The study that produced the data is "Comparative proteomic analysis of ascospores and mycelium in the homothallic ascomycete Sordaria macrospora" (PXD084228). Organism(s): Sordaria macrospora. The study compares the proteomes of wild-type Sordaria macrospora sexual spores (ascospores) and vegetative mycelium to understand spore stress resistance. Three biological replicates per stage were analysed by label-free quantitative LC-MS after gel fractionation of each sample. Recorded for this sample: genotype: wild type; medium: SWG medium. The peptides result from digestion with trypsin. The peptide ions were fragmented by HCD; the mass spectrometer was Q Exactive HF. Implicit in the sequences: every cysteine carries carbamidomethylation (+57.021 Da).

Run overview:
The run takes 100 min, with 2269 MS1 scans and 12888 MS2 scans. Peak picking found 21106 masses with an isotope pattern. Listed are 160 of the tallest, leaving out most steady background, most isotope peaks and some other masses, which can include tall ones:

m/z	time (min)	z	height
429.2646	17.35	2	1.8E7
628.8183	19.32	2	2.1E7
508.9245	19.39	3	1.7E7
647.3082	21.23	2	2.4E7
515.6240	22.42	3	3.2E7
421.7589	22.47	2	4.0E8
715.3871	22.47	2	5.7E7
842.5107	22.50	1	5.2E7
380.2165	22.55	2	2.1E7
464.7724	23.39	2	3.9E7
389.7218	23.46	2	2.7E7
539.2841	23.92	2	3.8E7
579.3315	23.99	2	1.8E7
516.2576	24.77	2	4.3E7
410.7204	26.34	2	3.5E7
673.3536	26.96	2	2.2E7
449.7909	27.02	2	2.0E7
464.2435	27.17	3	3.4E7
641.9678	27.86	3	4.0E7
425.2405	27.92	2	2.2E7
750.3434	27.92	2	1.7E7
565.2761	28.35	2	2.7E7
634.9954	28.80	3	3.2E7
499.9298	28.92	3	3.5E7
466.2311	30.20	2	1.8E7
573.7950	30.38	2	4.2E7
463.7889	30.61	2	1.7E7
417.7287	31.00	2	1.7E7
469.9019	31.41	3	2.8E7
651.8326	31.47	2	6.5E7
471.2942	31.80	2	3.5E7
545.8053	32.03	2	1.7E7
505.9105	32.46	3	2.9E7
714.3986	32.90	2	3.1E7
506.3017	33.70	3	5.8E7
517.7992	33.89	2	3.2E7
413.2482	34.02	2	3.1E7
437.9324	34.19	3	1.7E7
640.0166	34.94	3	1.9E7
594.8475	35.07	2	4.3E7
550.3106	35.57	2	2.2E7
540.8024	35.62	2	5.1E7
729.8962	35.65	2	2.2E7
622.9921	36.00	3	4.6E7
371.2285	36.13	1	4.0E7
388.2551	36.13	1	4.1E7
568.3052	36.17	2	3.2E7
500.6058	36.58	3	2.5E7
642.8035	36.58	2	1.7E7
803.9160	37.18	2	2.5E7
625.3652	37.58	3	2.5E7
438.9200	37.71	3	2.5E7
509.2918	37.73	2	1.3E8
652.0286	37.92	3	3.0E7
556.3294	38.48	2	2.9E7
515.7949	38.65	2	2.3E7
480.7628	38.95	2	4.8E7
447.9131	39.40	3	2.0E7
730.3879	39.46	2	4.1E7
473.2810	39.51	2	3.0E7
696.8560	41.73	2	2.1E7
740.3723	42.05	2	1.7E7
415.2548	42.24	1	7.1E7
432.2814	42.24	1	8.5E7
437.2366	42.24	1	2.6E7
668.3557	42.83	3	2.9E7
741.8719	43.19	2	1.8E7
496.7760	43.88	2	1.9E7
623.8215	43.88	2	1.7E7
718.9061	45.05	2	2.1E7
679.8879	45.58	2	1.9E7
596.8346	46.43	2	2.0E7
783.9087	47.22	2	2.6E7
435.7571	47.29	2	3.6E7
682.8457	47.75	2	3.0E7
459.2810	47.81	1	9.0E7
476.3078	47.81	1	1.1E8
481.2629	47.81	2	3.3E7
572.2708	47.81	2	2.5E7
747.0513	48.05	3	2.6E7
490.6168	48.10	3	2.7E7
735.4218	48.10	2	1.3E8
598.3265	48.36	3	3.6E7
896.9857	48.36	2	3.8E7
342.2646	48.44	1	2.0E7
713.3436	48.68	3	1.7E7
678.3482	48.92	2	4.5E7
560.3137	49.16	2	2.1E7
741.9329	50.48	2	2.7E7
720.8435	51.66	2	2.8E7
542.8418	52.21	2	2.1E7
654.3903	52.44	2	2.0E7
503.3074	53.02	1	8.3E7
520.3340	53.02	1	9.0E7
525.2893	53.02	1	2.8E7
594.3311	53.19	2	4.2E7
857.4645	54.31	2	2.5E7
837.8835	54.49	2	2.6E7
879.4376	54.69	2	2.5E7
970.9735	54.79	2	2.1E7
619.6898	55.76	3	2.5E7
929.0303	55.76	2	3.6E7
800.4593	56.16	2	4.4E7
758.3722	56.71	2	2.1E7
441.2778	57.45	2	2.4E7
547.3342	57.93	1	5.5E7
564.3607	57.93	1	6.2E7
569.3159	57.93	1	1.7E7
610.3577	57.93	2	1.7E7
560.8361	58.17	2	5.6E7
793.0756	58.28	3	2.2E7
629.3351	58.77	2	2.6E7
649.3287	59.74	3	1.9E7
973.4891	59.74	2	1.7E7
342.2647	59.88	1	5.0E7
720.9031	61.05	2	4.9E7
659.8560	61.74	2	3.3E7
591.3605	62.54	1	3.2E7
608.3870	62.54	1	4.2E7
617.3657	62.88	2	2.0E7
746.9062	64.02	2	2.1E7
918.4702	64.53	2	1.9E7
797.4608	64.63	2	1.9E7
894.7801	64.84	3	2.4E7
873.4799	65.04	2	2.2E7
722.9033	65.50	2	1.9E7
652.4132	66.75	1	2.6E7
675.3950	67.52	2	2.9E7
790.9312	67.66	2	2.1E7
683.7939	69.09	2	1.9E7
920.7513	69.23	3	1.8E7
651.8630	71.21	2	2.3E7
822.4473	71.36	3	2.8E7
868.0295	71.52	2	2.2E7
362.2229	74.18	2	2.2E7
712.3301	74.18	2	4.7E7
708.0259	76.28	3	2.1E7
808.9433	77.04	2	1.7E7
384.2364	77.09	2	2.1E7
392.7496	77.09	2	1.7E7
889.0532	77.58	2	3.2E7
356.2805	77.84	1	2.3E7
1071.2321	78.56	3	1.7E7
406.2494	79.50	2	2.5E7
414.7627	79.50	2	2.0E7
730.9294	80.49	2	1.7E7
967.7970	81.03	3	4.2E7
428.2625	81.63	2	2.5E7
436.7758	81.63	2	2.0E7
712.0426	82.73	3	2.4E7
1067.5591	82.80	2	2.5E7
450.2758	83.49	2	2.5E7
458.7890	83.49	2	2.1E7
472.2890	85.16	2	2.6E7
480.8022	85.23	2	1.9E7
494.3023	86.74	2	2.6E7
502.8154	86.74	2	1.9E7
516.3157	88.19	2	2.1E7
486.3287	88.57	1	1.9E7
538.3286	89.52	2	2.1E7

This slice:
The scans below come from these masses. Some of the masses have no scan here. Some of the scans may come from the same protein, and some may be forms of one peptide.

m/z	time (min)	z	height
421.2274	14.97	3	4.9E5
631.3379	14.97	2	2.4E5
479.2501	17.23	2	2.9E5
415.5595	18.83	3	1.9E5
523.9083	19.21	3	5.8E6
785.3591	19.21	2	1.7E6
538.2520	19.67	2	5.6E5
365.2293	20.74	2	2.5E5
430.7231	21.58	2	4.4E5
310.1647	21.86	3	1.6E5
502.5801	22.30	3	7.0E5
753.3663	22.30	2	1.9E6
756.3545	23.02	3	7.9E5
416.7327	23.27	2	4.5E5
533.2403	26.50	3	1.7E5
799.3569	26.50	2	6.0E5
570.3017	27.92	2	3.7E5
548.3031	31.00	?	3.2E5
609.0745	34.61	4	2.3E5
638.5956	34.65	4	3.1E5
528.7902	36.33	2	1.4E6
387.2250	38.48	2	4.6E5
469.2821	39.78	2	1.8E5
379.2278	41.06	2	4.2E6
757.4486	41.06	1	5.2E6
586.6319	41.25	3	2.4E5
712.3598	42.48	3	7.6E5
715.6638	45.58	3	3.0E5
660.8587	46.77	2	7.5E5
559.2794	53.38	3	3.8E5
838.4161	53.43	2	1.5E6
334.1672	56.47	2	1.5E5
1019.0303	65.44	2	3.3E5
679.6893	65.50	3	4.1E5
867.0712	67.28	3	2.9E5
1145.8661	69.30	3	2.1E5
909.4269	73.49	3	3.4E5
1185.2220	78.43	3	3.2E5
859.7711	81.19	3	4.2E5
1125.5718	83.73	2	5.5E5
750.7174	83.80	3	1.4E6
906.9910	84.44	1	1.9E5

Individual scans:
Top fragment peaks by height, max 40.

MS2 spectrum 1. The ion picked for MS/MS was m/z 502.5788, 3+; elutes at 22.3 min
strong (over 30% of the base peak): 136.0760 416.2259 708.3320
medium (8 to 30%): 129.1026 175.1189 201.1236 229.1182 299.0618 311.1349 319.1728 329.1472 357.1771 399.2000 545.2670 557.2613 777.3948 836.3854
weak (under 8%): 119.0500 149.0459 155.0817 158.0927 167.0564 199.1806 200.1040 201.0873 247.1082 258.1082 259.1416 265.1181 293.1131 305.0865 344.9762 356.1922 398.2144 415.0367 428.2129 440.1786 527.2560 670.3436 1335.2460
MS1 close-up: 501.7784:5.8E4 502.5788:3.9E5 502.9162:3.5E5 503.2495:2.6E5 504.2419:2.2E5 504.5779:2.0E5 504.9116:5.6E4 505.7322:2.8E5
Best candidate: VEQAEIQYEPSGR (confidence 99%)
Source protein: RRM domain-containing protein (SMACR_08294, A0A8S8ZQ09)
Fragment assignments: [(136.08, "imm Y"), (158.09, "y1-NH3"), (175.12, "y1"), (200.10, "y4-NH3++"), (201.09, "int AE"), (201.12, "a2"), (229.12, "b2"), (258.11, "int EQ"), (265.12, "int YE-CO"), (293.11, "int YE"), (311.13, "int EQA-H2O"), (319.17, "y3"), (329.15, "int EQA"), (357.18, "b3"), (398.21, "y4-H2O"), (399.20, "y4-NH3"), (416.23, "y4"), (428.21, "b4"), (527.26, "y5-H2O"), (545.27, "y5"), (557.26, "b5"), (670.34, "b6"), (708.33, "y6"), (836.39, "y7")]

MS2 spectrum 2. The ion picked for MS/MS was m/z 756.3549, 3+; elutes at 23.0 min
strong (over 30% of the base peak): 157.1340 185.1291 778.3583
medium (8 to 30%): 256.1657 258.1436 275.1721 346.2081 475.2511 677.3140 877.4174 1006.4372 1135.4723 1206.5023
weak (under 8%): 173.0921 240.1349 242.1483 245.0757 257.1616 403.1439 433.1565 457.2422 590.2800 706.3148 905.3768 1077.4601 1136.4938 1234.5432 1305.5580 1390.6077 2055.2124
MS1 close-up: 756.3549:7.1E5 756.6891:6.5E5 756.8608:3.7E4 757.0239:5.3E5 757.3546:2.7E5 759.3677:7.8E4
Best candidate: ALATFDRDNQEEVTSDEAQK (confidence 90%)
Source protein: Eukaryotic translation initiation factor 3 subunit M (SMACR_00633, A0A8S8ZYU7)
Fragment assignments: [(157.13, "a2"), (173.09, "int AT"), (185.13, "b2"), (245.08, "int DE"), (256.17, "b3"), (257.16, "y2-H2O"), (258.14, "y2-NH3"), (275.17, "y2"), (346.21, "y3"), (403.14, "int SDEA"), (433.16, "int TSDE"), (457.24, "y4-H2O"), (475.25, "y4"), (590.28, "y5"), (677.31, "y6"), (778.36, "y7"), (877.42, "y8"), (1006.44, "y17++"), (1390.61, "b12")]

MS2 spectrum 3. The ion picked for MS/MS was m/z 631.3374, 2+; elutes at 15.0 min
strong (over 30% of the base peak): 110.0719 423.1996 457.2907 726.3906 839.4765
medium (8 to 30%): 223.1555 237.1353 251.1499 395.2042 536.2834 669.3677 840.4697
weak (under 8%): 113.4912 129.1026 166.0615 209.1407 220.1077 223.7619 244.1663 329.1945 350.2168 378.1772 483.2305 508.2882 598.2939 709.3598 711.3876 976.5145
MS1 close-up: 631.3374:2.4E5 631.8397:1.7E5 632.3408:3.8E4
Best candidate: ADVHIGPDGRPK (confidence 99%)
Source protein: RRM domain-containing protein (SMACR_08294, A0A8S8ZQ09)
Fragment assignments: [(110.07, "imm H"), (129.10, "y1-H2O"), (209.14, "int VH-CO"), (223.16, "int HI-CO"), (237.14, "int VH"), (244.17, "y2"), (251.15, "int HI"), (350.22, "int VHI"), (395.20, "a4"), (423.20, "b4"), (457.29, "y4"), (508.29, "a5"), (536.28, "b5"), (669.37, "y6"), (709.36, "y7-NH3"), (726.39, "y7"), (839.48, "y8")]

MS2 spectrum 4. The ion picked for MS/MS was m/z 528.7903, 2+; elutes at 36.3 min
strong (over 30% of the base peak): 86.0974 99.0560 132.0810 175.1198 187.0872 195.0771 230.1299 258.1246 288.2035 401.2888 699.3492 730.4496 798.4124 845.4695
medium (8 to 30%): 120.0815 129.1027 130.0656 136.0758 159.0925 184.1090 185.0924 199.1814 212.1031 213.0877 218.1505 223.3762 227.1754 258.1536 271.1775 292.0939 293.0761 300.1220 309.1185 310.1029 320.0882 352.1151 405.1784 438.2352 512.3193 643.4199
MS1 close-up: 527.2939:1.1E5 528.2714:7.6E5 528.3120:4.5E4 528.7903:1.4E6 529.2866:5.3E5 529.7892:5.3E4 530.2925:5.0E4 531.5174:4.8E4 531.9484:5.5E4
Best candidate: NPDSLELLR (confidence 99%)
Source protein: argininosuccinate lyase (SMACR_03590, A0A8S9A7M6)
Fragment assignments: [(86.10, "imm L/I"), (175.12, "y1"), (184.11, "a2"), (195.08, "b2-NH3"), (212.10, "b2"), (271.18, "y2-NH3"), (288.20, "y2"), (300.12, "int PDS"), (309.12, "b3-H2O"), (310.10, "b3-NH3"), (401.29, "y3"), (512.32, "y4-H2O"), (643.42, "y5"), (730.45, "y6"), (845.47, "y7")]

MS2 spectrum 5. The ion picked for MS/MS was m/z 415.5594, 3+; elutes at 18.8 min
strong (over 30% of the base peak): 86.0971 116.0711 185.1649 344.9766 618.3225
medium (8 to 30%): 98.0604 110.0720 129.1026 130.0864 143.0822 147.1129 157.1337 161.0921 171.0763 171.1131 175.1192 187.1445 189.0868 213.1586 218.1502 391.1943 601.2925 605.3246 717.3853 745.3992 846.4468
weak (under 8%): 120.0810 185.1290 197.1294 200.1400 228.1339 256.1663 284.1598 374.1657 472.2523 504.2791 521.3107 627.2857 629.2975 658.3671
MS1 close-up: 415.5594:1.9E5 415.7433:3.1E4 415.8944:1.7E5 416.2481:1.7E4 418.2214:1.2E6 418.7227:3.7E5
Best candidate: STLPTSHGFVAK (confidence 99%)
Source protein: Aminotransferase class V domain-containing protein (SMACR_07302, A0A8S8ZNT8)
Fragment assignments: [(86.10, "imm L/I"), (110.07, "imm H"), (120.08, "imm F"), (129.10, "y1-H2O"), (130.09, "y1-NH3"), (147.11, "y1"), (161.09, "a2"), (171.08, "b2-H2O"), (171.11, "int VA"), (189.09, "b2"), (200.14, "y2-H2O"), (218.15, "y2"), (284.16, "b3-H2O"), (391.19, "b8++"), (472.25, "y9++"), (504.28, "y5-NH3"), (521.31, "y5"), (627.29, "int PTSHGF"), (658.37, "y6"), (745.40, "y7"), (846.45, "y8")]

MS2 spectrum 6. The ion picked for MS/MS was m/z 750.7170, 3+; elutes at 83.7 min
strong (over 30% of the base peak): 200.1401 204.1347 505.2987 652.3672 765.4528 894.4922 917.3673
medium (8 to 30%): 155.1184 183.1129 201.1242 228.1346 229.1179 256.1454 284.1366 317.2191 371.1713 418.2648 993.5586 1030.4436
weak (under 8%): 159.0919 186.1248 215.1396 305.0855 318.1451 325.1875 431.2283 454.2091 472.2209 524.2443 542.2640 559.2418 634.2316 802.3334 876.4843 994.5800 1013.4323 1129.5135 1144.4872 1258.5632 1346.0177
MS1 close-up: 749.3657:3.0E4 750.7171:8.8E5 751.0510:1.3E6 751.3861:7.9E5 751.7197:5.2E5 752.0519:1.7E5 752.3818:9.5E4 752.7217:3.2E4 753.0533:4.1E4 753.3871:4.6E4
Best candidate: NLPWSTSNEDLVELFSTIGK (confidence 99%)
Source protein: RRM domain-containing protein (SMACR_08294, A0A8S8ZQ09)
Fragment assignments: [(159.09, "imm W"), (186.12, "y2-H2O"), (200.14, "a2"), (201.12, "y4-NH3++"), (204.13, "y2"), (215.14, "int TI"), (228.13, "b2"), (229.12, "int DL"), (317.22, "y3"), (325.19, "b3"), (371.17, "int PWS"), (418.26, "y4"), (472.22, "int PWST"), (505.30, "y5"), (652.37, "y6"), (765.45, "y7"), (876.48, "y8-H2O"), (894.49, "y8"), (993.56, "y9"), (1144.49, "b10")]

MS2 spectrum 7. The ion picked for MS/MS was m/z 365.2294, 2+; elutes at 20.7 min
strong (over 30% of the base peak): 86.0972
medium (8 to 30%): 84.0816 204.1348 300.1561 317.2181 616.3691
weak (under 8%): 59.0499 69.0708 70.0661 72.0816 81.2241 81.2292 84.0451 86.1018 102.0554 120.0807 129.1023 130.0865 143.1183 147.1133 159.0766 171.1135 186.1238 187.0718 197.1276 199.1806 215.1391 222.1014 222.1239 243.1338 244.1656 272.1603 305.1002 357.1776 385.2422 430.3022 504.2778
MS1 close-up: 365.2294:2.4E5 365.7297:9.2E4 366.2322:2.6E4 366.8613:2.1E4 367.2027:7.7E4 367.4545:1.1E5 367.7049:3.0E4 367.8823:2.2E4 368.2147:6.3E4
Best candidate: LGEIIGK (confidence 99%)
Source protein: argininosuccinate lyase (SMACR_03590, A0A8S9A7M6)
Fragment assignments: [(84.05, "imm E-H2O"), (84.08, "imm K-NH3"), (86.10, "imm L/I"), (102.06, "imm E"), (129.10, "y1-H2O"), (130.09, "y1-NH3"), (143.12, "a2"), (147.11, "y1"), (159.08, "int GE-CO"), (171.11, "b2"), (186.12, "y2-H2O"), (187.07, "int GE"), (204.13, "y2"), (215.14, "int EI-CO"), (243.13, "int EI"), (272.16, "a3"), (300.16, "b3"), (317.22, "y3"), (430.30, "y4"), (616.37, "y6")]

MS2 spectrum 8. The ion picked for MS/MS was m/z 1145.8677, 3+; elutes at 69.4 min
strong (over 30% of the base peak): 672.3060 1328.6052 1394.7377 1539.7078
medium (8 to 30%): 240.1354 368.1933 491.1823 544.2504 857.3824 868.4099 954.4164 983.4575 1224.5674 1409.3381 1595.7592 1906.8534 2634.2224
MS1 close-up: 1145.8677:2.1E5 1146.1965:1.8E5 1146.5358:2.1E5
Best candidate: GGFGGAPGAPPSFDANQPAAQPNPFTDFATSGTER selected as M+1 (confidence 55%)
Source protein: RRM domain-containing protein (SMACR_08294, A0A8S8ZQ09), if the peptide is right
Fragment assignments: [(240.14, "int PAA"), (368.19, "int QPAA"), (544.25, "b7"), (672.31, "b9"), (868.41, "y8"), (983.46, "y9"), (1328.61, "y12"), (1539.71, "y14")]

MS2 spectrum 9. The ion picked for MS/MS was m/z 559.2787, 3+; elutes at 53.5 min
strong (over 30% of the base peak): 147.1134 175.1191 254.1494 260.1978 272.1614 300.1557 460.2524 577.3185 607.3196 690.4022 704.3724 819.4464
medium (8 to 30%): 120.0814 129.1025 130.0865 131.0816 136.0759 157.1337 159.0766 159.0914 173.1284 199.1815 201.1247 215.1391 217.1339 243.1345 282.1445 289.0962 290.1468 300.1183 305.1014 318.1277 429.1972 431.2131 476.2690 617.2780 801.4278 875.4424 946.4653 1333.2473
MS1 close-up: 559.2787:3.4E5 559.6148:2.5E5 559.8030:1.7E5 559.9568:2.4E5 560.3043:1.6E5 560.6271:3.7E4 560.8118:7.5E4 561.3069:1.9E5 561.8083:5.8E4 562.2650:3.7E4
Best candidate: SALGCGALAGNPFGIDR (confidence 99%)
Source protein: argininosuccinate lyase (SMACR_03590, A0A8S9A7M6)
Fragment assignments: [(120.08, "imm F"), (131.08, "a2"), (159.08, "b2"), (175.12, "y1"), (254.15, "b3-H2O"), (272.16, "b3"), (289.10, "int CGA"), (290.15, "y2"), (460.25, "y4"), (607.32, "y5"), (617.28, "b7"), (704.37, "y6"), (875.44, "y8"), (946.47, "y9")]

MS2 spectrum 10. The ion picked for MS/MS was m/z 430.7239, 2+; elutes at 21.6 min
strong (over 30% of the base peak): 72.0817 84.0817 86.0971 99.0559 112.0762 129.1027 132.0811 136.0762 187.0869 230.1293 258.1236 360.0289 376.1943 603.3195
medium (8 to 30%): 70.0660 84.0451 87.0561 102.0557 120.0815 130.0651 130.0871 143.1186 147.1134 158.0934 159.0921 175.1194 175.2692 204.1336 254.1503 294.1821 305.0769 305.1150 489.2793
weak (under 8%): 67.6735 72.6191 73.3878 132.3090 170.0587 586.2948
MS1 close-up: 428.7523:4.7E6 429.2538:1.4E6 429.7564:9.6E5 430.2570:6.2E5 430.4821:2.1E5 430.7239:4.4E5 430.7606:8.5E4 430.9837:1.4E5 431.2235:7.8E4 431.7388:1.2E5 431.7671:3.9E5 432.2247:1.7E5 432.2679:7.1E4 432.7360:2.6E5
Best candidate: AWNLGSGR (confidence 95%)
Source protein: UDP-glucose 4-epimerase (SMACR_01166, A0A8S8ZHJ5)
Fragment assignments: [(86.10, "imm L/I"), (87.06, "imm N"), (158.09, "y1-NH3"), (159.09, "imm W"), (175.12, "y1"), (230.13, "a2"), (258.12, "b2"), (376.19, "y4"), (489.28, "y5"), (586.29, "y6-NH3"), (603.32, "y6")]

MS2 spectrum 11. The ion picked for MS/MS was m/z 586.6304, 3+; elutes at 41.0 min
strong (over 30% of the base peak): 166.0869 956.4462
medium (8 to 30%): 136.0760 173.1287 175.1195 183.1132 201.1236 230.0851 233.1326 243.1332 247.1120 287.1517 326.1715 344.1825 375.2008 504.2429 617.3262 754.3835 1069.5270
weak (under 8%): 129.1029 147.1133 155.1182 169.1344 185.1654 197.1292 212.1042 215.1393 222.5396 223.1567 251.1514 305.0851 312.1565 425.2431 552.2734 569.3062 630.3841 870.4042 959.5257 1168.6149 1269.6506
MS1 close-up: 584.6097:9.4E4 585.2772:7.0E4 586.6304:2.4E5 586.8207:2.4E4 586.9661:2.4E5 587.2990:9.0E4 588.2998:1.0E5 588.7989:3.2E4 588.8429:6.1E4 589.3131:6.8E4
Best candidate: VM[+15.9949]IETVISDHIEAER (confidence 99%)
Source protein: UDP-glucose 4-epimerase (SMACR_01166, A0A8S8ZHJ5)
Fragment assignments: [(175.12, "y1"), (183.11, "b2-CH4SO"), (247.11, "b2"), (326.17, "int IET-H2O"), (344.18, "int IET"), (375.20, "y3"), (425.24, "b4-CH4SO"), (504.24, "y4"), (617.33, "y5"), (754.38, "y6"), (956.45, "y8"), (1069.53, "y9"), (1168.61, "y10"), (1269.65, "y11")]

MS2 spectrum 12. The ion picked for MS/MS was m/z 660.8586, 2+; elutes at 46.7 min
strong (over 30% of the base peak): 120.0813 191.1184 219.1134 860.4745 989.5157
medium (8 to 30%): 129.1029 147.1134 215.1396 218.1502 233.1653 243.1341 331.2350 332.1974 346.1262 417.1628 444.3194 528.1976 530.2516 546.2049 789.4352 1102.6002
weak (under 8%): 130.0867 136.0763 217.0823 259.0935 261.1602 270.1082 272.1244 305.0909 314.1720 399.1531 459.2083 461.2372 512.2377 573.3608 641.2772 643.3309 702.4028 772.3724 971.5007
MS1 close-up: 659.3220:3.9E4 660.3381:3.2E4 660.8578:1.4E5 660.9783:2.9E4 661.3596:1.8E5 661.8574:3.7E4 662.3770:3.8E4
Best candidate: AFIEASEEILAK (confidence 99%)
Source protein: Methylthioribose-1-phosphate isomerase (MRI1, A0A8S9A081)
Fragment assignments: [(120.08, "imm F"), (129.10, "y1-H2O"), (130.09, "y1-NH3"), (147.11, "y1"), (191.12, "a2"), (215.14, "int IE-CO"), (217.08, "int SE"), (218.15, "y2"), (219.11, "b2"), (233.17, "int FI-CO"), (243.13, "int IE"), (259.09, "int EE"), (261.16, "int FI"), (314.17, "int IEA"), (331.24, "y3"), (332.20, "b3"), (346.13, "int SEE"), (417.16, "int EASE"), (444.32, "y4"), (459.21, "int SEEI"), (461.24, "b4"), (573.36, "y5"), (702.40, "y6"), (789.44, "y7"), (860.47, "y8"), (971.50, "y9-H2O"), (989.52, "y9"), (1102.60, "y10")]

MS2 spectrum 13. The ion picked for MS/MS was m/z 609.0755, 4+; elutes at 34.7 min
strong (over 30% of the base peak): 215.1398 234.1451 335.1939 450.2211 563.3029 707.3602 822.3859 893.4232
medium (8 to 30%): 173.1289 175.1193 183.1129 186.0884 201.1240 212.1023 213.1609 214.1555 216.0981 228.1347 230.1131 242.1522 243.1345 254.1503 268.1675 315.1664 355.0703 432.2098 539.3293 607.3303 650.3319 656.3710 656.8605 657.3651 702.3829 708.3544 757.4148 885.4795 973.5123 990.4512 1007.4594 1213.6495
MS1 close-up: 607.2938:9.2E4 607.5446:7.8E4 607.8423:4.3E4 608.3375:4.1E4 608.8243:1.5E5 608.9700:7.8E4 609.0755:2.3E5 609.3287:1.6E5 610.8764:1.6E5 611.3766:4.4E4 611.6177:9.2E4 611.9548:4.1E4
Best candidate: KREELTQISGAVINADGSIDTSK selected as M+1 (confidence 99%)
Source protein: Methylthioribose-1-phosphate isomerase (MRI1, A0A8S9A081)
Fragment assignments: [(173.13, "int IS-CO"), (183.11, "int IS-H2O"), (186.09, "int NA"), (201.12, "int IS"), (212.10, "int TQ-H2O"), (213.16, "int VI"), (214.16, "int QI-CO"), (215.14, "int LT"), (216.10, "int SGA"), (228.13, "int IN"), (230.11, "int TQ"), (234.15, "y2"), (242.15, "int QI"), (243.13, "int EL"), (315.17, "int SGAV"), (335.19, "y3"), (432.21, "y4-H2O"), (450.22, "y4"), (563.30, "y5"), (607.33, "b11++"), (650.33, "y6"), (656.37, "b5"), (656.86, "b12++"), (657.37, "b12++ iso1"), (707.36, "y7"), (757.41, "b6"), (822.39, "y8"), (885.48, "b7"), (893.42, "y9"), (990.45, "y10-NH3"), (1007.46, "y10"), (1213.65, "b11")]

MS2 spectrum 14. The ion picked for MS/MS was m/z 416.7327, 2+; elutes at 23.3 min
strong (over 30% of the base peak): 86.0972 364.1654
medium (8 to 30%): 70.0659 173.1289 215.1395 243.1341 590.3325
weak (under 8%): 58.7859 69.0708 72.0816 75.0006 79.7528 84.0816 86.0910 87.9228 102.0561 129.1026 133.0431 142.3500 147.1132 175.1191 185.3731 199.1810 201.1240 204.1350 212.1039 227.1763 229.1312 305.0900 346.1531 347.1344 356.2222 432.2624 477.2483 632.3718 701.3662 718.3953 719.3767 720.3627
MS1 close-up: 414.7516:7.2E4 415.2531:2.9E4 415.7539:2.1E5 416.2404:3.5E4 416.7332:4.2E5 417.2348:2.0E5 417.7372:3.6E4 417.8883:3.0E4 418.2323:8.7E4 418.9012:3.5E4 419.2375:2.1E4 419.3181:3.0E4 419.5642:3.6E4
Best candidate: IELICGK (confidence 99%)
Source protein: UDP-glucose 4-epimerase (SMACR_01166, A0A8S8ZHJ5)
Fragment assignments: [(84.08, "imm K-NH3"), (86.10, "imm L/I"), (102.06, "imm E"), (129.10, "y1-H2O"), (133.04, "imm C(cam)"), (147.11, "y1"), (199.18, "int LI-CO"), (204.14, "y2"), (215.14, "a2"), (227.18, "int LI"), (243.13, "b2"), (346.15, "y3-H2O"), (347.13, "y3-NH3"), (356.22, "b3"), (364.17, "y3"), (477.25, "y4"), (590.33, "y5"), (701.37, "y6-H2O"), (719.38, "y6")]

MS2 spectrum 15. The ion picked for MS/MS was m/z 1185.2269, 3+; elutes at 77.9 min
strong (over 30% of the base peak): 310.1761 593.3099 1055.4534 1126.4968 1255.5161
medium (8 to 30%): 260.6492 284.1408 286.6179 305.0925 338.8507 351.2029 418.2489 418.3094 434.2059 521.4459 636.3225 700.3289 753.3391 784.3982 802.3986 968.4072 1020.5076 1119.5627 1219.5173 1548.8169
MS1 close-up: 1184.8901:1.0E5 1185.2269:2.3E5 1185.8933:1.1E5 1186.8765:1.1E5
Best candidate: none found

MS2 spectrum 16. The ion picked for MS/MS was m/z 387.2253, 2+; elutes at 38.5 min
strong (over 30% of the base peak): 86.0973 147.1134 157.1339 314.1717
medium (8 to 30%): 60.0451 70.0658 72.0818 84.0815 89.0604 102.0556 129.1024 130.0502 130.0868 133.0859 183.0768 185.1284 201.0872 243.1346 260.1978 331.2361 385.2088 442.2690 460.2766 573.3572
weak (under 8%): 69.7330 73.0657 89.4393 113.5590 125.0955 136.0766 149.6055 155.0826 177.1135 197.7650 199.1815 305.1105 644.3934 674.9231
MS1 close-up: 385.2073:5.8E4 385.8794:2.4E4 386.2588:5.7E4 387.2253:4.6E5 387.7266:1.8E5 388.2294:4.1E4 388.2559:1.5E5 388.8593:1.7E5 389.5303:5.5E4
Best candidate: [+42.0106]-SALEAIK (confidence 99%)
Source protein: Methylthioribose-1-phosphate isomerase (MRI1, A0A8S9A081)
Fragment assignments: [(60.05, "imm S"), (84.08, "imm K-NH3"), (86.10, "imm L/I"), (102.06, "a1"), (129.10, "y1-H2O"), (130.05, "b1"), (130.09, "y1-NH3"), (147.11, "y1"), (157.13, "int AL-CO"), (183.08, "b2-H2O"), (185.13, "int AL"), (201.09, "b2"), (243.13, "int LE"), (260.20, "y2"), (314.17, "b3"), (331.24, "y3"), (385.21, "int ALEA"), (442.27, "y4-H2O"), (460.28, "y4"), (573.36, "y5"), (644.39, "y6")]

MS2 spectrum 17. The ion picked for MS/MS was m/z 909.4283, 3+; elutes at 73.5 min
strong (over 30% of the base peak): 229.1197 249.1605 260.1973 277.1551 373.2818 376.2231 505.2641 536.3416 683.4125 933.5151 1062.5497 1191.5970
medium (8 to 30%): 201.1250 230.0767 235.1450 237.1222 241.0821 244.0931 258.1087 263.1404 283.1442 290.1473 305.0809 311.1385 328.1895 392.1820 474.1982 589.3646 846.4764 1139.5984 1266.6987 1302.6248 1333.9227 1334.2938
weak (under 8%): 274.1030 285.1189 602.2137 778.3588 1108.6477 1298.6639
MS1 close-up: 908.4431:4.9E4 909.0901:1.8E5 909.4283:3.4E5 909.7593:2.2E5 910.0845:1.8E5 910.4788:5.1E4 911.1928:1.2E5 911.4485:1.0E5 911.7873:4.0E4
Best candidate: LYVEVSDAANDGGDQEESYFYLLK selected as M+1 (confidence 85%)
Source protein: Eukaryotic translation initiation factor 3 subunit M (SMACR_00633, A0A8S8ZYU7)
Fragment assignments: [(201.13, "int VE-CO"), (229.12, "int VE"), (230.08, "int ND"), (235.15, "int YV-CO"), (244.09, "int DQ"), (249.16, "a2"), (258.11, "int QE"), (260.20, "y2"), (263.14, "int YV"), (274.10, "int SDA"), (277.16, "b2"), (283.14, "int YF-CO"), (311.14, "int YF"), (328.19, "int VEV"), (373.28, "y3"), (376.22, "b3"), (392.18, "int YVE"), (505.26, "b4"), (536.34, "y4"), (683.41, "y5"), (846.48, "y6"), (933.52, "y7"), (1062.55, "y8"), (1191.60, "y9"), (1302.62, "y10-NH3")]

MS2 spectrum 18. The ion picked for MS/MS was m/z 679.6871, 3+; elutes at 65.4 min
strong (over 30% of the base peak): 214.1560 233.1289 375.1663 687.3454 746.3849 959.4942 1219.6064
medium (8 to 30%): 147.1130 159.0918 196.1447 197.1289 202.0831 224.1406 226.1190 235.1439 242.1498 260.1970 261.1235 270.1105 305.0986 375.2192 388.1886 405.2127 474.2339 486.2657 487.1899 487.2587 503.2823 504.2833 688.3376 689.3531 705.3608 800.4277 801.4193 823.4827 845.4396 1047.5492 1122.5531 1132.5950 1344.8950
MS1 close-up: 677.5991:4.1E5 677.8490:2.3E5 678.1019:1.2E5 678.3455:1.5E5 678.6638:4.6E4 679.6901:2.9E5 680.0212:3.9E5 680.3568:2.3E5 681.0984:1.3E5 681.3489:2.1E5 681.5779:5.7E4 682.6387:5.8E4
Best candidate: QIYVSNLPYNVGWQDLK (confidence 99%)
Source protein: RRM domain-containing protein (SMACR_08294, A0A8S8ZQ09)
Fragment assignments: [(147.11, "y1"), (159.09, "imm W"), (202.08, "int SN"), (214.16, "a2"), (224.14, "b2-H2O"), (233.13, "int PY-CO"), (242.15, "b2"), (260.20, "y2"), (261.12, "int PY"), (375.17, "int PYN"), (375.22, "y3"), (388.19, "b3-NH3"), (405.21, "b3"), (474.23, "int PYNV"), (486.27, "b4-H2O"), (487.19, "int GWQD"), (487.26, "b4-NH3"), (503.28, "y4"), (504.28, "b4"), (687.35, "b6-H2O"), (688.34, "b6-NH3"), (689.35, "y5"), (705.36, "b6"), (746.38, "y6"), (800.43, "b7-H2O"), (801.42, "b7-NH3"), (845.44, "y7"), (959.49, "y8"), (1122.55, "y9"), (1219.61, "y10")]

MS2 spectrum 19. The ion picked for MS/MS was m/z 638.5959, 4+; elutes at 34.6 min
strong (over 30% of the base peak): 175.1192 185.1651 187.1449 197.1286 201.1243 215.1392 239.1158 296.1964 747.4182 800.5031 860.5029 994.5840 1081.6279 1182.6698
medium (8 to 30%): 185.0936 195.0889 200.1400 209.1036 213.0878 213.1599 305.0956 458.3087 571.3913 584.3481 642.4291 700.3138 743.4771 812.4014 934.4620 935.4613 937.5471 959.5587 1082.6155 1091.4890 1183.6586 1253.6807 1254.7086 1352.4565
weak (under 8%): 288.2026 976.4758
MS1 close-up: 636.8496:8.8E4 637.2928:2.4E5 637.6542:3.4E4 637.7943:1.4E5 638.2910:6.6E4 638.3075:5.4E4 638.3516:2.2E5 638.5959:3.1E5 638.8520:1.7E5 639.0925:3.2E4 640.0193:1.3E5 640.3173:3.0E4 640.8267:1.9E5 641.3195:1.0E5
Best candidate: ITVITHCNTGSLATSGHGTALGIIR selected as M+1 (confidence 95%)
Source protein: Methylthioribose-1-phosphate isomerase (MRI1, A0A8S9A081)
Fragment assignments: [(175.12, "y1"), (185.17, "int VI-CO"), (187.14, "a2"), (195.09, "int GH"), (197.13, "b2-H2O"), (201.12, "int TV"), (213.16, "int VI"), (215.14, "b2"), (239.12, "int TH"), (288.20, "y2"), (296.20, "b3-H2O"), (458.31, "y4"), (571.39, "y5"), (642.43, "y6"), (743.48, "y7"), (747.42, "y16-NH3++"), (800.50, "y8"), (934.46, "y19-H2O++"), (937.55, "y9"), (994.58, "y10"), (1081.63, "y11"), (1182.67, "y12"), (1253.68, "y13")]

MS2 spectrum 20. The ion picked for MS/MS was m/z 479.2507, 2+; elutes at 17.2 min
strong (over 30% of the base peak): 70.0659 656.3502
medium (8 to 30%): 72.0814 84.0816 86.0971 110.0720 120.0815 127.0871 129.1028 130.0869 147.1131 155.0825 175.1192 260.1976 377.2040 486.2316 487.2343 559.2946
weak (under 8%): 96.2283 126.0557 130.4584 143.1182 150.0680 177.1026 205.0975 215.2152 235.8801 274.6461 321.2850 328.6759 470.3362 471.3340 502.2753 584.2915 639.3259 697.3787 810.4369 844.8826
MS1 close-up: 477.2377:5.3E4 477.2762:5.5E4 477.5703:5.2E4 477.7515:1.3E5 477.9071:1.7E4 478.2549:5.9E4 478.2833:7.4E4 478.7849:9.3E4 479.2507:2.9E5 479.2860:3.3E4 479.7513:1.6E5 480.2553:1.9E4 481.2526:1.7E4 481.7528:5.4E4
Best candidate: FGPPGGGAAAR (confidence 95%)
Source protein: RRM domain-containing protein (SMACR_08294, A0A8S8ZQ09)
Fragment assignments: [(70.07, "imm P"), (120.08, "imm F"), (127.09, "int GP-CO"), (155.08, "int GP"), (175.12, "y1"), (177.10, "a2"), (205.10, "b2"), (328.68, "y8++"), (377.20, "y9++"), (502.28, "y6"), (559.29, "y7"), (639.33, "y8-NH3"), (656.35, "y8")]

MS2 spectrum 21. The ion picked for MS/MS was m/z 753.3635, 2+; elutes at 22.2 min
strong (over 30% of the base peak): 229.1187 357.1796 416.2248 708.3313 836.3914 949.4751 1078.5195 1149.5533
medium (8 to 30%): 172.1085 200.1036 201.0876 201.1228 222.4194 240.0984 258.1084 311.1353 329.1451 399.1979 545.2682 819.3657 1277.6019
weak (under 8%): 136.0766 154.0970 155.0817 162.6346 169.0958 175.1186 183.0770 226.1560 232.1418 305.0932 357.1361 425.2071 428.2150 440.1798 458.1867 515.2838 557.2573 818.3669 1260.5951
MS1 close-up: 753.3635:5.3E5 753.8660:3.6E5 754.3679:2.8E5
Same neutral mass as scan 1, in a different charge state and at about the same time. Recurring here: scan 1's b3, b4, b5, y1, y4, y5, y6 and y7.
Best candidate: VEQAEIQYEPSGR (confidence 99%)
Source protein: RRM domain-containing protein (SMACR_08294, A0A8S8ZQ09)
Fragment assignments: [(136.08, "imm Y"), (172.11, "int QA-CO"), (175.12, "y1"), (183.08, "int AE-H2O"), (200.10, "int QA"), (201.09, "int AE"), (201.12, "a2"), (229.12, "b2"), (232.14, "y2"), (240.10, "int EQ-H2O"), (258.11, "int EQ"), (311.14, "int EQA-H2O"), (329.15, "int EQA"), (357.18, "b3"), (399.20, "y4-NH3"), (416.22, "y4"), (428.22, "b4"), (458.19, "int EQAE"), (545.27, "y5"), (557.26, "b5"), (708.33, "y6"), (819.37, "y7-NH3"), (836.39, "y7"), (949.48, "y8"), (1078.52, "y9"), (1149.55, "y10"), (1260.60, "y11-NH3")]

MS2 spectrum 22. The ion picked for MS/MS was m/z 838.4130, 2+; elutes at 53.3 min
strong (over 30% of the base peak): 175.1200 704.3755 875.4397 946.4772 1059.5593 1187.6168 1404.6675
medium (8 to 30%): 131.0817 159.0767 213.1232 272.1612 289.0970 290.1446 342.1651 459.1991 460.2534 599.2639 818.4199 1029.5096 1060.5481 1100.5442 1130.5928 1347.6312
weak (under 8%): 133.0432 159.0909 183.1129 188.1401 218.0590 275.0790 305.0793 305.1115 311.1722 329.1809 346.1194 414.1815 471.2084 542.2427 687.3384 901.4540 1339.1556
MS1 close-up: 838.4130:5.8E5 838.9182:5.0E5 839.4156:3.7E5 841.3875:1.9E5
Same neutral mass as scan 9, in a different charge state and at about the same time. Recurring here: scan 9's b2, b3, y1, y2, y4, y6, y8 and y9.
Best candidate: SALGCGALAGNPFGIDR (confidence 99%)
Source protein: argininosuccinate lyase (SMACR_03590, A0A8S9A7M6)
Fragment assignments: [(131.08, "a2"), (133.04, "imm C(cam)"), (159.08, "b2"), (175.12, "y1"), (218.06, "int GC"), (272.16, "b3"), (275.08, "int GCG"), (289.10, "int CGA"), (290.14, "y2"), (311.17, "b4-H2O"), (329.18, "b4"), (346.12, "int GCGA"), (460.25, "y4"), (471.21, "b5-H2O"), (599.26, "b7-H2O"), (687.34, "y6-NH3"), (704.38, "y6"), (818.42, "y7"), (875.44, "y8"), (946.48, "y9"), (1059.56, "y10"), (1130.59, "y11"), (1187.62, "y12"), (1347.63, "y13"), (1404.67, "y14")]

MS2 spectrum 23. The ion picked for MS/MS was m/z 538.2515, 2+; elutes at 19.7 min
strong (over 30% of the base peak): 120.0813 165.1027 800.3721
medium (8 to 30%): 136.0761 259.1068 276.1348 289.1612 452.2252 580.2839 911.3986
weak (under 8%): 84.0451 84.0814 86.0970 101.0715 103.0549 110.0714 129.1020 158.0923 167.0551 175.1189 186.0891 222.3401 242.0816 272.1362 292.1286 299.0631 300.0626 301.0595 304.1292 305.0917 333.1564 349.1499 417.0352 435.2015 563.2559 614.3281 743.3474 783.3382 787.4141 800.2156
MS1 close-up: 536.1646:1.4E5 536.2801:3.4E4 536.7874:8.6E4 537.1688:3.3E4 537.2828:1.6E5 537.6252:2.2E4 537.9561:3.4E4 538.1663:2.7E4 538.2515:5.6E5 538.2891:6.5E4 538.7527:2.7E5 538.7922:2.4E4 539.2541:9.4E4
Best candidate: FQGYQYGGR (confidence 99%)
Source protein: RRM domain-containing protein (SMACR_08294, A0A8S8ZQ09)
Fragment assignments: [(84.05, "imm Q-NH3"), (101.07, "imm Q"), (120.08, "imm F"), (136.08, "imm Y"), (158.09, "y1-NH3"), (175.12, "y1"), (186.09, "int QG"), (259.11, "b2-NH3"), (272.14, "y3-NH3"), (276.13, "b2"), (289.16, "y3"), (292.13, "int YQ"), (333.16, "b3"), (349.15, "int QGY"), (435.20, "y4-NH3"), (452.23, "y4"), (563.26, "y5-NH3"), (580.28, "y5"), (743.35, "y6"), (783.34, "y7-NH3"), (800.37, "y7"), (911.40, "y8-NH3")]

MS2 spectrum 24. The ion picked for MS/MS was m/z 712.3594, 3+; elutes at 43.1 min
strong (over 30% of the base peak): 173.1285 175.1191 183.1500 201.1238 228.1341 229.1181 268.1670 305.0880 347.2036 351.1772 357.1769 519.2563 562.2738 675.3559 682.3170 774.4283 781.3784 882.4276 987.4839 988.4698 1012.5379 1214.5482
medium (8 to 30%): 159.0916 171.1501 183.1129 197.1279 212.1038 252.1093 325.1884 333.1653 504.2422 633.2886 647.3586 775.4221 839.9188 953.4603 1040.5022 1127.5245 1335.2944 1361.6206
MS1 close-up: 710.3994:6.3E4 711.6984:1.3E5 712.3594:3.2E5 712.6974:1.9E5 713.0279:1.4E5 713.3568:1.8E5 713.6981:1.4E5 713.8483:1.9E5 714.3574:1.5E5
Best candidate: HNVPNIVFSSSATVYGDATR (confidence 99%)
Source protein: UDP-glucose 4-epimerase (SMACR_01166, A0A8S8ZHJ5)
Fragment assignments: [(173.13, "int TV-CO"), (175.12, "y1"), (183.11, "int TV-H2O"), (197.13, "int VP"), (201.12, "int TV"), (212.10, "int PN"), (228.13, "int NI"), (252.11, "b2"), (325.19, "int PNI"), (333.17, "b3-H2O"), (347.20, "y3"), (351.18, "b3"), (519.26, "y5"), (562.27, "b5"), (647.36, "a6"), (675.36, "b6"), (682.32, "y6"), (774.43, "b7"), (781.38, "y7"), (882.43, "y8"), (953.46, "y9"), (1040.50, "y10"), (1127.52, "y11"), (1214.55, "y12"), (1361.62, "y13")]

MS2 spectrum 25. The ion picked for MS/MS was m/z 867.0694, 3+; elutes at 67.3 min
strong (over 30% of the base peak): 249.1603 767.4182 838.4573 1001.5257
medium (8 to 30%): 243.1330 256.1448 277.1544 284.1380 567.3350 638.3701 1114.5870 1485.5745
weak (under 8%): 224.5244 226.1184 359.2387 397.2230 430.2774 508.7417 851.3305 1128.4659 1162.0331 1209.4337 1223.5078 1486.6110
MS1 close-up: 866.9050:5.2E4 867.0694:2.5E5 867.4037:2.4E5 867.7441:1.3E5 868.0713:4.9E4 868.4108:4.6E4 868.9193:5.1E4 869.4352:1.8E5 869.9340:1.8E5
Best candidate: YIENDVEADGLEDLYAEAHAAIR and a sodium ion in place of a proton (+21.982 Da), position not fixed by the fragments (confidence 40%)
Source protein: Large ribosomal subunit protein uL18 C-terminal eukaryotes domain-containing protein (SMACR_05557, A0A8S8ZYM3), if the peptide is right
Fragment assignments: [(243.13, "int LE"), (249.16, "a2"), (277.15, "b2"), (359.24, "y3"), (430.28, "y4"), (567.34, "y5"), (638.37, "y6"), (767.42, "y7"), (838.46, "y8"), (1001.53, "y9"), (1114.59, "y10"), (1128.47, "b10"), (1162.03, "y21++"), (1223.51, "b11-H2O"), (1485.57, "b13")]

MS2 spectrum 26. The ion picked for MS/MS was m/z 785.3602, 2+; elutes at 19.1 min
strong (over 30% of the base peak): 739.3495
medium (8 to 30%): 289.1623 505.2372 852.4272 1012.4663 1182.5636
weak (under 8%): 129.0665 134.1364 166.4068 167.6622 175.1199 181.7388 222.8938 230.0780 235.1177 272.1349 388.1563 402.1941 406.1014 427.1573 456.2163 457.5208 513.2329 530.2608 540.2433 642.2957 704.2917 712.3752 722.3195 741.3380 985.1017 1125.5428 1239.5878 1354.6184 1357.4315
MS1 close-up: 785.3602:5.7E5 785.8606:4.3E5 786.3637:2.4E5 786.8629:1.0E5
Best candidate: GASDGGICIPHSENR (confidence 99%)
Source protein: Large ribosomal subunit protein uL18 C-terminal eukaryotes domain-containing protein (SMACR_05557, A0A8S8ZYM3)
Fragment assignments: [(129.07, "b2"), (175.12, "y1"), (230.08, "int DGG"), (235.12, "int PH"), (272.13, "y2-NH3"), (289.16, "y2"), (427.16, "b6-H2O"), (505.24, "y4"), (540.24, "b7-H2O"), (642.30, "y5"), (722.32, "y6-NH3"), (739.35, "y6"), (852.43, "y7"), (1012.47, "y8"), (1125.54, "y9"), (1182.56, "y10"), (1239.59, "y11"), (1354.62, "y12")]

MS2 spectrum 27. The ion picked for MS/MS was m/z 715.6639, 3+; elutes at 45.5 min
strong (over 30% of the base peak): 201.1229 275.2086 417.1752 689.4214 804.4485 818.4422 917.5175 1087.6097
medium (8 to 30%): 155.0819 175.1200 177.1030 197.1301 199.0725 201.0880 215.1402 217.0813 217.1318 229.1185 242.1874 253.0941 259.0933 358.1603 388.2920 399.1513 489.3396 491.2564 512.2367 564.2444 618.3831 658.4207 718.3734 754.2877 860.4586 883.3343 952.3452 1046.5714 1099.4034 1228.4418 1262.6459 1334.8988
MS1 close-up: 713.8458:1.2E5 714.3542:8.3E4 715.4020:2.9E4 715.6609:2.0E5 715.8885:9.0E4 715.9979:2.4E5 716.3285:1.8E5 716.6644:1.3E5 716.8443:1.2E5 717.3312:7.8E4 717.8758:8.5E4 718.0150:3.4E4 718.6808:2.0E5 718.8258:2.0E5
Best candidate: [+43.0058]-FPGFDM[+15.9949]ESEELDAETLKK (confidence 85%)
Source protein: Large ribosomal subunit protein uL18 C-terminal eukaryotes domain-containing protein (SMACR_05557, A0A8S8ZYM3)
Fragment assignments: [(155.08, "int PG"), (197.13, "int TL-H2O"), (199.07, "int ES-H2O"), (201.09, "int AE"), (201.12, "int LD-CO"), (215.14, "int TL"), (217.08, "int ES"), (229.12, "int LD"), (242.19, "int LK"), (259.09, "int EE"), (275.21, "y2"), (358.16, "int ELD"), (388.29, "y3"), (417.18, "int PGFD"), (489.34, "y4"), (618.38, "y5"), (689.42, "y6"), (754.29, "b6"), (804.45, "y7"), (883.33, "b7"), (952.35, "b8-H2O"), (1046.57, "y9"), (1099.40, "b9"), (1228.44, "b10"), (1262.65, "y11")]

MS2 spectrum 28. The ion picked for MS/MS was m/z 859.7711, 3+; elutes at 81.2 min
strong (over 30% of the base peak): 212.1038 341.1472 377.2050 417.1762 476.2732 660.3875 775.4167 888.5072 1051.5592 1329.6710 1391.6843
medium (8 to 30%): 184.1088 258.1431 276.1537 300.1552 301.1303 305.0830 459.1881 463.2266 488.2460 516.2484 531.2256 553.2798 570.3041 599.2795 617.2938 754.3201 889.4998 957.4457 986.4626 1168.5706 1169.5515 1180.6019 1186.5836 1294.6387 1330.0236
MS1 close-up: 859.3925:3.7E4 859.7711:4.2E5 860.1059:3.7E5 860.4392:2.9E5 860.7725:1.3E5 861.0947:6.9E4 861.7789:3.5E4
Best candidate: IGVWNPGFDVTPNEYIDAIVTEK (confidence 99%)
Source protein: Methylthioribose-1-phosphate isomerase (MRI1, A0A8S9A081)
Fragment assignments: [(184.11, "int NP-CO"), (212.10, "int NP"), (258.14, "y2-H2O"), (276.15, "y2"), (300.16, "int IDA"), (301.13, "int WN"), (377.21, "y3"), (417.18, "int PGFD"), (476.27, "y4"), (553.28, "b5-NH3"), (570.30, "b5"), (617.29, "int PNEYI"), (660.39, "y6"), (775.42, "y7"), (888.51, "y8"), (986.46, "b9"), (1051.56, "y9"), (1168.57, "b11-H2O"), (1169.55, "b11-NH3"), (1180.60, "y10"), (1186.58, "b11"), (1294.64, "y11"), (1391.68, "y12")]

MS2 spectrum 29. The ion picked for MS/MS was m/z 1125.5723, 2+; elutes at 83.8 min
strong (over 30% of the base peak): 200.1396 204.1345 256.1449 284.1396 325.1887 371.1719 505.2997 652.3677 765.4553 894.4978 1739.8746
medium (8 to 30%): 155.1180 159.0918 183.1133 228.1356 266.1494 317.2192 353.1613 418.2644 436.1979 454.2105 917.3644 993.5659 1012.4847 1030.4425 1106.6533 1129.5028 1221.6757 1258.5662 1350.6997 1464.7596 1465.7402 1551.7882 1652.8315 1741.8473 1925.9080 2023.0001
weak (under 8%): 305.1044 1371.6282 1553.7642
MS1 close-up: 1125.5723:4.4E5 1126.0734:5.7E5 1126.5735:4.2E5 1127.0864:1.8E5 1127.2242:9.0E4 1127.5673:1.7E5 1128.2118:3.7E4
The same neutral mass as scan 6, at another charge and at about the same time. Recurring here: scan 6's y2, y3, y4, y5, y6, y7, y8 and y9.
Best candidate: NLPWSTSNEDLVELFSTIGK (confidence 99%)
Source protein: RRM domain-containing protein (SMACR_08294, A0A8S8ZQ09)
Fragment assignments: [(159.09, "imm W"), (200.14, "a2"), (204.13, "y2"), (228.14, "b2"), (256.14, "int PW-CO"), (284.14, "int PW"), (317.22, "y3"), (325.19, "b3"), (353.16, "int PWS-H2O"), (371.17, "int PWS"), (418.26, "y4"), (505.30, "y5"), (652.37, "y6"), (765.46, "y7"), (894.50, "y8"), (993.57, "y9"), (1106.65, "y10"), (1221.68, "y11"), (1350.70, "y12"), (1464.76, "y13"), (1551.79, "y14"), (1652.83, "y15"), (1739.87, "y16"), (2023.00, "y18")]

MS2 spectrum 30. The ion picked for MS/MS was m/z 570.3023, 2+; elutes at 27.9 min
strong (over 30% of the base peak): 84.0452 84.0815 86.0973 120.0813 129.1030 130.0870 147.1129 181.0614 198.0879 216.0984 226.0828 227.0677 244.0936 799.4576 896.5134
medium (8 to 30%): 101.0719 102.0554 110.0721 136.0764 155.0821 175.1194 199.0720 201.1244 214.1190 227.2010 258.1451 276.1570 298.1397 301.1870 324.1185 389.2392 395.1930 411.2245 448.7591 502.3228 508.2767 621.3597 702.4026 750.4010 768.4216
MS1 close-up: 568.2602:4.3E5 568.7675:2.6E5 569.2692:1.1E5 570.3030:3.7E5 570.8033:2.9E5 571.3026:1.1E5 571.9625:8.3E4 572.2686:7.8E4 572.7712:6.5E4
Best candidate: QDPPAELLEK (confidence 99%)
Source protein: UDP-glucose 4-epimerase (SMACR_01166, A0A8S8ZHJ5)
Fragment assignments: [(84.05, "imm E-H2O"), (84.08, "imm K-NH3"), (86.10, "imm L/I"), (101.07, "a1"), (102.06, "imm E"), (129.10, "y1-H2O"), (130.09, "y1-NH3"), (147.11, "y1"), (216.10, "a2"), (226.08, "b2-H2O"), (227.07, "b2-NH3"), (244.09, "b2"), (258.15, "y2-H2O"), (276.16, "y2"), (298.14, "int PAE"), (324.12, "b3-NH3"), (389.24, "y3"), (395.19, "int PPAE"), (411.22, "int PAEL"), (448.76, "y8++"), (502.32, "y4"), (508.28, "int PPAEL"), (621.36, "int PPAELL"), (702.40, "y6"), (799.46, "y7"), (896.51, "y8")]

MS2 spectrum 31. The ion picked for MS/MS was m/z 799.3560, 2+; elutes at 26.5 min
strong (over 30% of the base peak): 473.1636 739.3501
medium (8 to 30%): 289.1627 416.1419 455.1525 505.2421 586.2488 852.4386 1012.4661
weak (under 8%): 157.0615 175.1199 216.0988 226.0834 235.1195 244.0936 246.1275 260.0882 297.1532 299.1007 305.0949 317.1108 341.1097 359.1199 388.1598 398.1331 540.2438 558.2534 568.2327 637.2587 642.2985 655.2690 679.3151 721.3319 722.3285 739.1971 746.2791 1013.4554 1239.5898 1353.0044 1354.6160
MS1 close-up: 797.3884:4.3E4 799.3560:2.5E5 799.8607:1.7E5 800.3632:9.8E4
Against scan 26, this peptide measures about 27.99 Da heavier. The peaks in common include that scan's y2, y4, y5, y6, y7, y8, y11 and y12. Shifted by that mass: scan 26's b2 to 157.06.
Best candidate: [+27.9949]-GASDGGICIPHSENR (confidence 90%)
Source protein: Large ribosomal subunit protein uL18 C-terminal eukaryotes domain-containing protein (SMACR_05557, A0A8S8ZYM3)
Fragment assignments: [(157.06, "b2"), (175.12, "y1"), (216.10, "a3"), (226.08, "b3-H2O"), (235.12, "int PH"), (244.09, "b3"), (260.09, "int SDG"), (289.16, "y2"), (317.11, "int SDGG"), (341.11, "b4-H2O"), (359.12, "b4"), (398.13, "b5-H2O"), (416.14, "b5"), (455.15, "b6-H2O"), (473.16, "b6"), (505.24, "y4"), (558.25, "a7"), (568.23, "b7-H2O"), (586.25, "b7"), (642.30, "y5"), (721.33, "y13++"), (722.33, "y6-NH3"), (739.35, "y6"), (746.28, "b8"), (852.44, "y7"), (1012.47, "y8"), (1239.59, "y11"), (1354.62, "y12")]

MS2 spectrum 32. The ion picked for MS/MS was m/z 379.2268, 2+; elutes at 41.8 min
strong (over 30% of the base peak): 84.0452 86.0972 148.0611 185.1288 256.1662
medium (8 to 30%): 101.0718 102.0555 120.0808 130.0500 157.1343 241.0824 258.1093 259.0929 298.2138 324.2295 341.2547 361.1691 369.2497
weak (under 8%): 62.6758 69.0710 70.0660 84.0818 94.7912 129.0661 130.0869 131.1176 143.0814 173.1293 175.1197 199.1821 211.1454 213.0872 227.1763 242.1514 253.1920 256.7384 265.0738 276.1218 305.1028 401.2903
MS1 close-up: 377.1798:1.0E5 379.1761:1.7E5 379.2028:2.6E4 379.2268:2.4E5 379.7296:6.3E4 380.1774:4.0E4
Best candidate: IAALLQE (confidence 95%)
Source protein: Large ribosomal subunit protein uL18 C-terminal eukaryotes domain-containing protein (SMACR_05557, A0A8S8ZYM3)
Fragment assignments: [(84.05, "imm E-H2O"), (86.10, "imm L/I"), (101.07, "imm Q"), (102.06, "imm E"), (130.05, "y1-H2O"), (143.08, "int AA"), (148.06, "y1"), (157.13, "a2"), (185.13, "b2"), (199.18, "int LL-CO"), (227.18, "int LL"), (242.15, "int LQ"), (256.17, "b3"), (258.11, "y2-H2O"), (259.09, "y2-NH3"), (276.12, "y2"), (298.21, "int ALL"), (341.25, "a4"), (369.25, "b4")]

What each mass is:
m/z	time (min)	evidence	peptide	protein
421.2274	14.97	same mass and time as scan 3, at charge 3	ADVHIGPDGRPK	RRM domain-containing protein (A0A8S8ZQ09)
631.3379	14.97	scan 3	ADVHIGPDGRPK	RRM domain-containing protein (A0A8S8ZQ09)
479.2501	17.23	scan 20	FGPPGGGAAAR	RRM domain-containing protein (A0A8S8ZQ09)
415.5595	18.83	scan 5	STLPTSHGFVAK	Aminotransferase class V domain-containing protein (A0A8S8ZNT8)
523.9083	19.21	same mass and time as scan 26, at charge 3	GASDGGICIPHSENR	Large ribosomal subunit protein uL18 C-terminal eukaryotes domain-containing protein (A0A8S8ZYM3)
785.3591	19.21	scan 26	GASDGGICIPHSENR	Large ribosomal subunit protein uL18 C-terminal eukaryotes domain-containing protein (A0A8S8ZYM3)
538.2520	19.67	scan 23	FQGYQYGGR	RRM domain-containing protein (A0A8S8ZQ09)
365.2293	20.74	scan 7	LGEIIGK	argininosuccinate lyase (A0A8S9A7M6)
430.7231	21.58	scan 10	AWNLGSGR	UDP-glucose 4-epimerase (A0A8S8ZHJ5)
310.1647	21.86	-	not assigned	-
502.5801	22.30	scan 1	VEQAEIQYEPSGR	RRM domain-containing protein (A0A8S8ZQ09)
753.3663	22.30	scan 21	VEQAEIQYEPSGR	RRM domain-containing protein (A0A8S8ZQ09)
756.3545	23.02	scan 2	ALATFDRDNQEEVTSDEAQK	Eukaryotic translation initiation factor 3 subunit M (A0A8S8ZYU7)
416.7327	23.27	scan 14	IELICGK	UDP-glucose 4-epimerase (A0A8S8ZHJ5)
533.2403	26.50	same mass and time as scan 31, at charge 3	[+27.9949]-GASDGGICIPHSENR	Large ribosomal subunit protein uL18 C-terminal eukaryotes domain-containing protein (A0A8S8ZYM3)
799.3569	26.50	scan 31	[+27.9949]-GASDGGICIPHSENR	Large ribosomal subunit protein uL18 C-terminal eukaryotes domain-containing protein (A0A8S8ZYM3)
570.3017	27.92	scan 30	QDPPAELLEK	UDP-glucose 4-epimerase (A0A8S8ZHJ5)
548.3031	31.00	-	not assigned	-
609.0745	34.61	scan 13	KREELTQISGAVINADGSIDTSK selected as M+1	MRI1
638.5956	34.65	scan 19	ITVITHCNTGSLATSGHGTALGIIR selected as M+1	MRI1
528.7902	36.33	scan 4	NPDSLELLR	argininosuccinate lyase (A0A8S9A7M6)
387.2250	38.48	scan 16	[+42.0106]-SALEAIK	MRI1
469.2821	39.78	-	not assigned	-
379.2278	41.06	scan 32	IAALLQE	Large ribosomal subunit protein uL18 C-terminal eukaryotes domain-containing protein (A0A8S8ZYM3)
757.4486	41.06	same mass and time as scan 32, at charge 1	IAALLQE	Large ribosomal subunit protein uL18 C-terminal eukaryotes domain-containing protein (A0A8S8ZYM3)
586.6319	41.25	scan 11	VM[+15.9949]IETVISDHIEAER	UDP-glucose 4-epimerase (A0A8S8ZHJ5)
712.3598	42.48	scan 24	HNVPNIVFSSSATVYGDATR	UDP-glucose 4-epimerase (A0A8S8ZHJ5)
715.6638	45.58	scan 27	[+43.0058]-FPGFDM[+15.9949]ESEELDAETLKK	Large ribosomal subunit protein uL18 C-terminal eukaryotes domain-containing protein (A0A8S8ZYM3)
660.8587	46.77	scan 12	AFIEASEEILAK	MRI1
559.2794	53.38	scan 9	SALGCGALAGNPFGIDR	argininosuccinate lyase (A0A8S9A7M6)
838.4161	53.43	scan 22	SALGCGALAGNPFGIDR	argininosuccinate lyase (A0A8S9A7M6)
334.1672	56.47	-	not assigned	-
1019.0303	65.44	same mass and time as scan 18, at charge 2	QIYVSNLPYNVGWQDLK	RRM domain-containing protein (A0A8S8ZQ09)
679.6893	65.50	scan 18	QIYVSNLPYNVGWQDLK	RRM domain-containing protein (A0A8S8ZQ09)
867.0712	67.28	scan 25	YIENDVEADGLEDLYAEAHAAIR plus a sodium ion in place of a proton (+21.982 Da), site not determined (only a guess)	Large ribosomal subunit protein uL18 C-terminal eukaryotes domain-containing protein (A0A8S8ZYM3), if the peptide is right
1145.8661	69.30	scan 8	GGFGGAPGAPPSFDANQPAAQPNPFTDFATSGTER selected as M+1 (uncertain)	RRM domain-containing protein (A0A8S8ZQ09), if the peptide is right
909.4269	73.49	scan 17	LYVEVSDAANDGGDQEESYFYLLK selected as M+1	Eukaryotic translation initiation factor 3 subunit M (A0A8S8ZYU7)
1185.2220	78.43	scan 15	not assigned	-
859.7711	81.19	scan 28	IGVWNPGFDVTPNEYIDAIVTEK	MRI1
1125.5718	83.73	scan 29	NLPWSTSNEDLVELFSTIGK	RRM domain-containing protein (A0A8S8ZQ09)
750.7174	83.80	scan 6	NLPWSTSNEDLVELFSTIGK	RRM domain-containing protein (A0A8S8ZQ09)
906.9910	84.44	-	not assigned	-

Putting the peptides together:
- Scans 1, 3, 6, 18, 20, 21, 23 and 29: 6 peptides of RRM domain-containing protein (SMACR_08294, A0A8S8ZQ09). These scans cover residues 126-136, 172-188, 203-214, 339-371 and 393-401 of its 434 residues. Scan 8 may belong here too.
- Scans 2 and 17: 2 peptides of Eukaryotic translation initiation factor 3 subunit M (SMACR_00633, A0A8S8ZYU7). These scans cover residues 166-209 of its 434 residues.
- Scans 4, 7, 9 and 22: 3 peptides of argininosuccinate lyase (SMACR_03590, A0A8S9A7M6). These scans cover residues 101-107, 203-219 and 295-303 of its 466 residues.
- Scans 10, 11, 14, 24 and 30: 5 peptides of UDP-glucose 4-epimerase (SMACR_01166, A0A8S8ZHJ5). These scans cover residues 47-53, 118-137, 161-175, 277-284 and 357-366 of its 375 residues.
- Scans 12, 13, 16, 19 and 28: 5 peptides of Methylthioribose-1-phosphate isomerase (MRI1, A0A8S9A081). These scans cover residues 2-8, 129-140, 168-192, 311-333 and 344-366 of its 460 residues.
- Scans 26, 27, 31 and 32: 3 peptides of Large ribosomal subunit protein uL18 C-terminal eukaryotes domain-containing protein (SMACR_05557, A0A8S8ZYM3). These scans cover residues 3-35 and 130-136 of its 136 residues. Scan 25 may belong here too.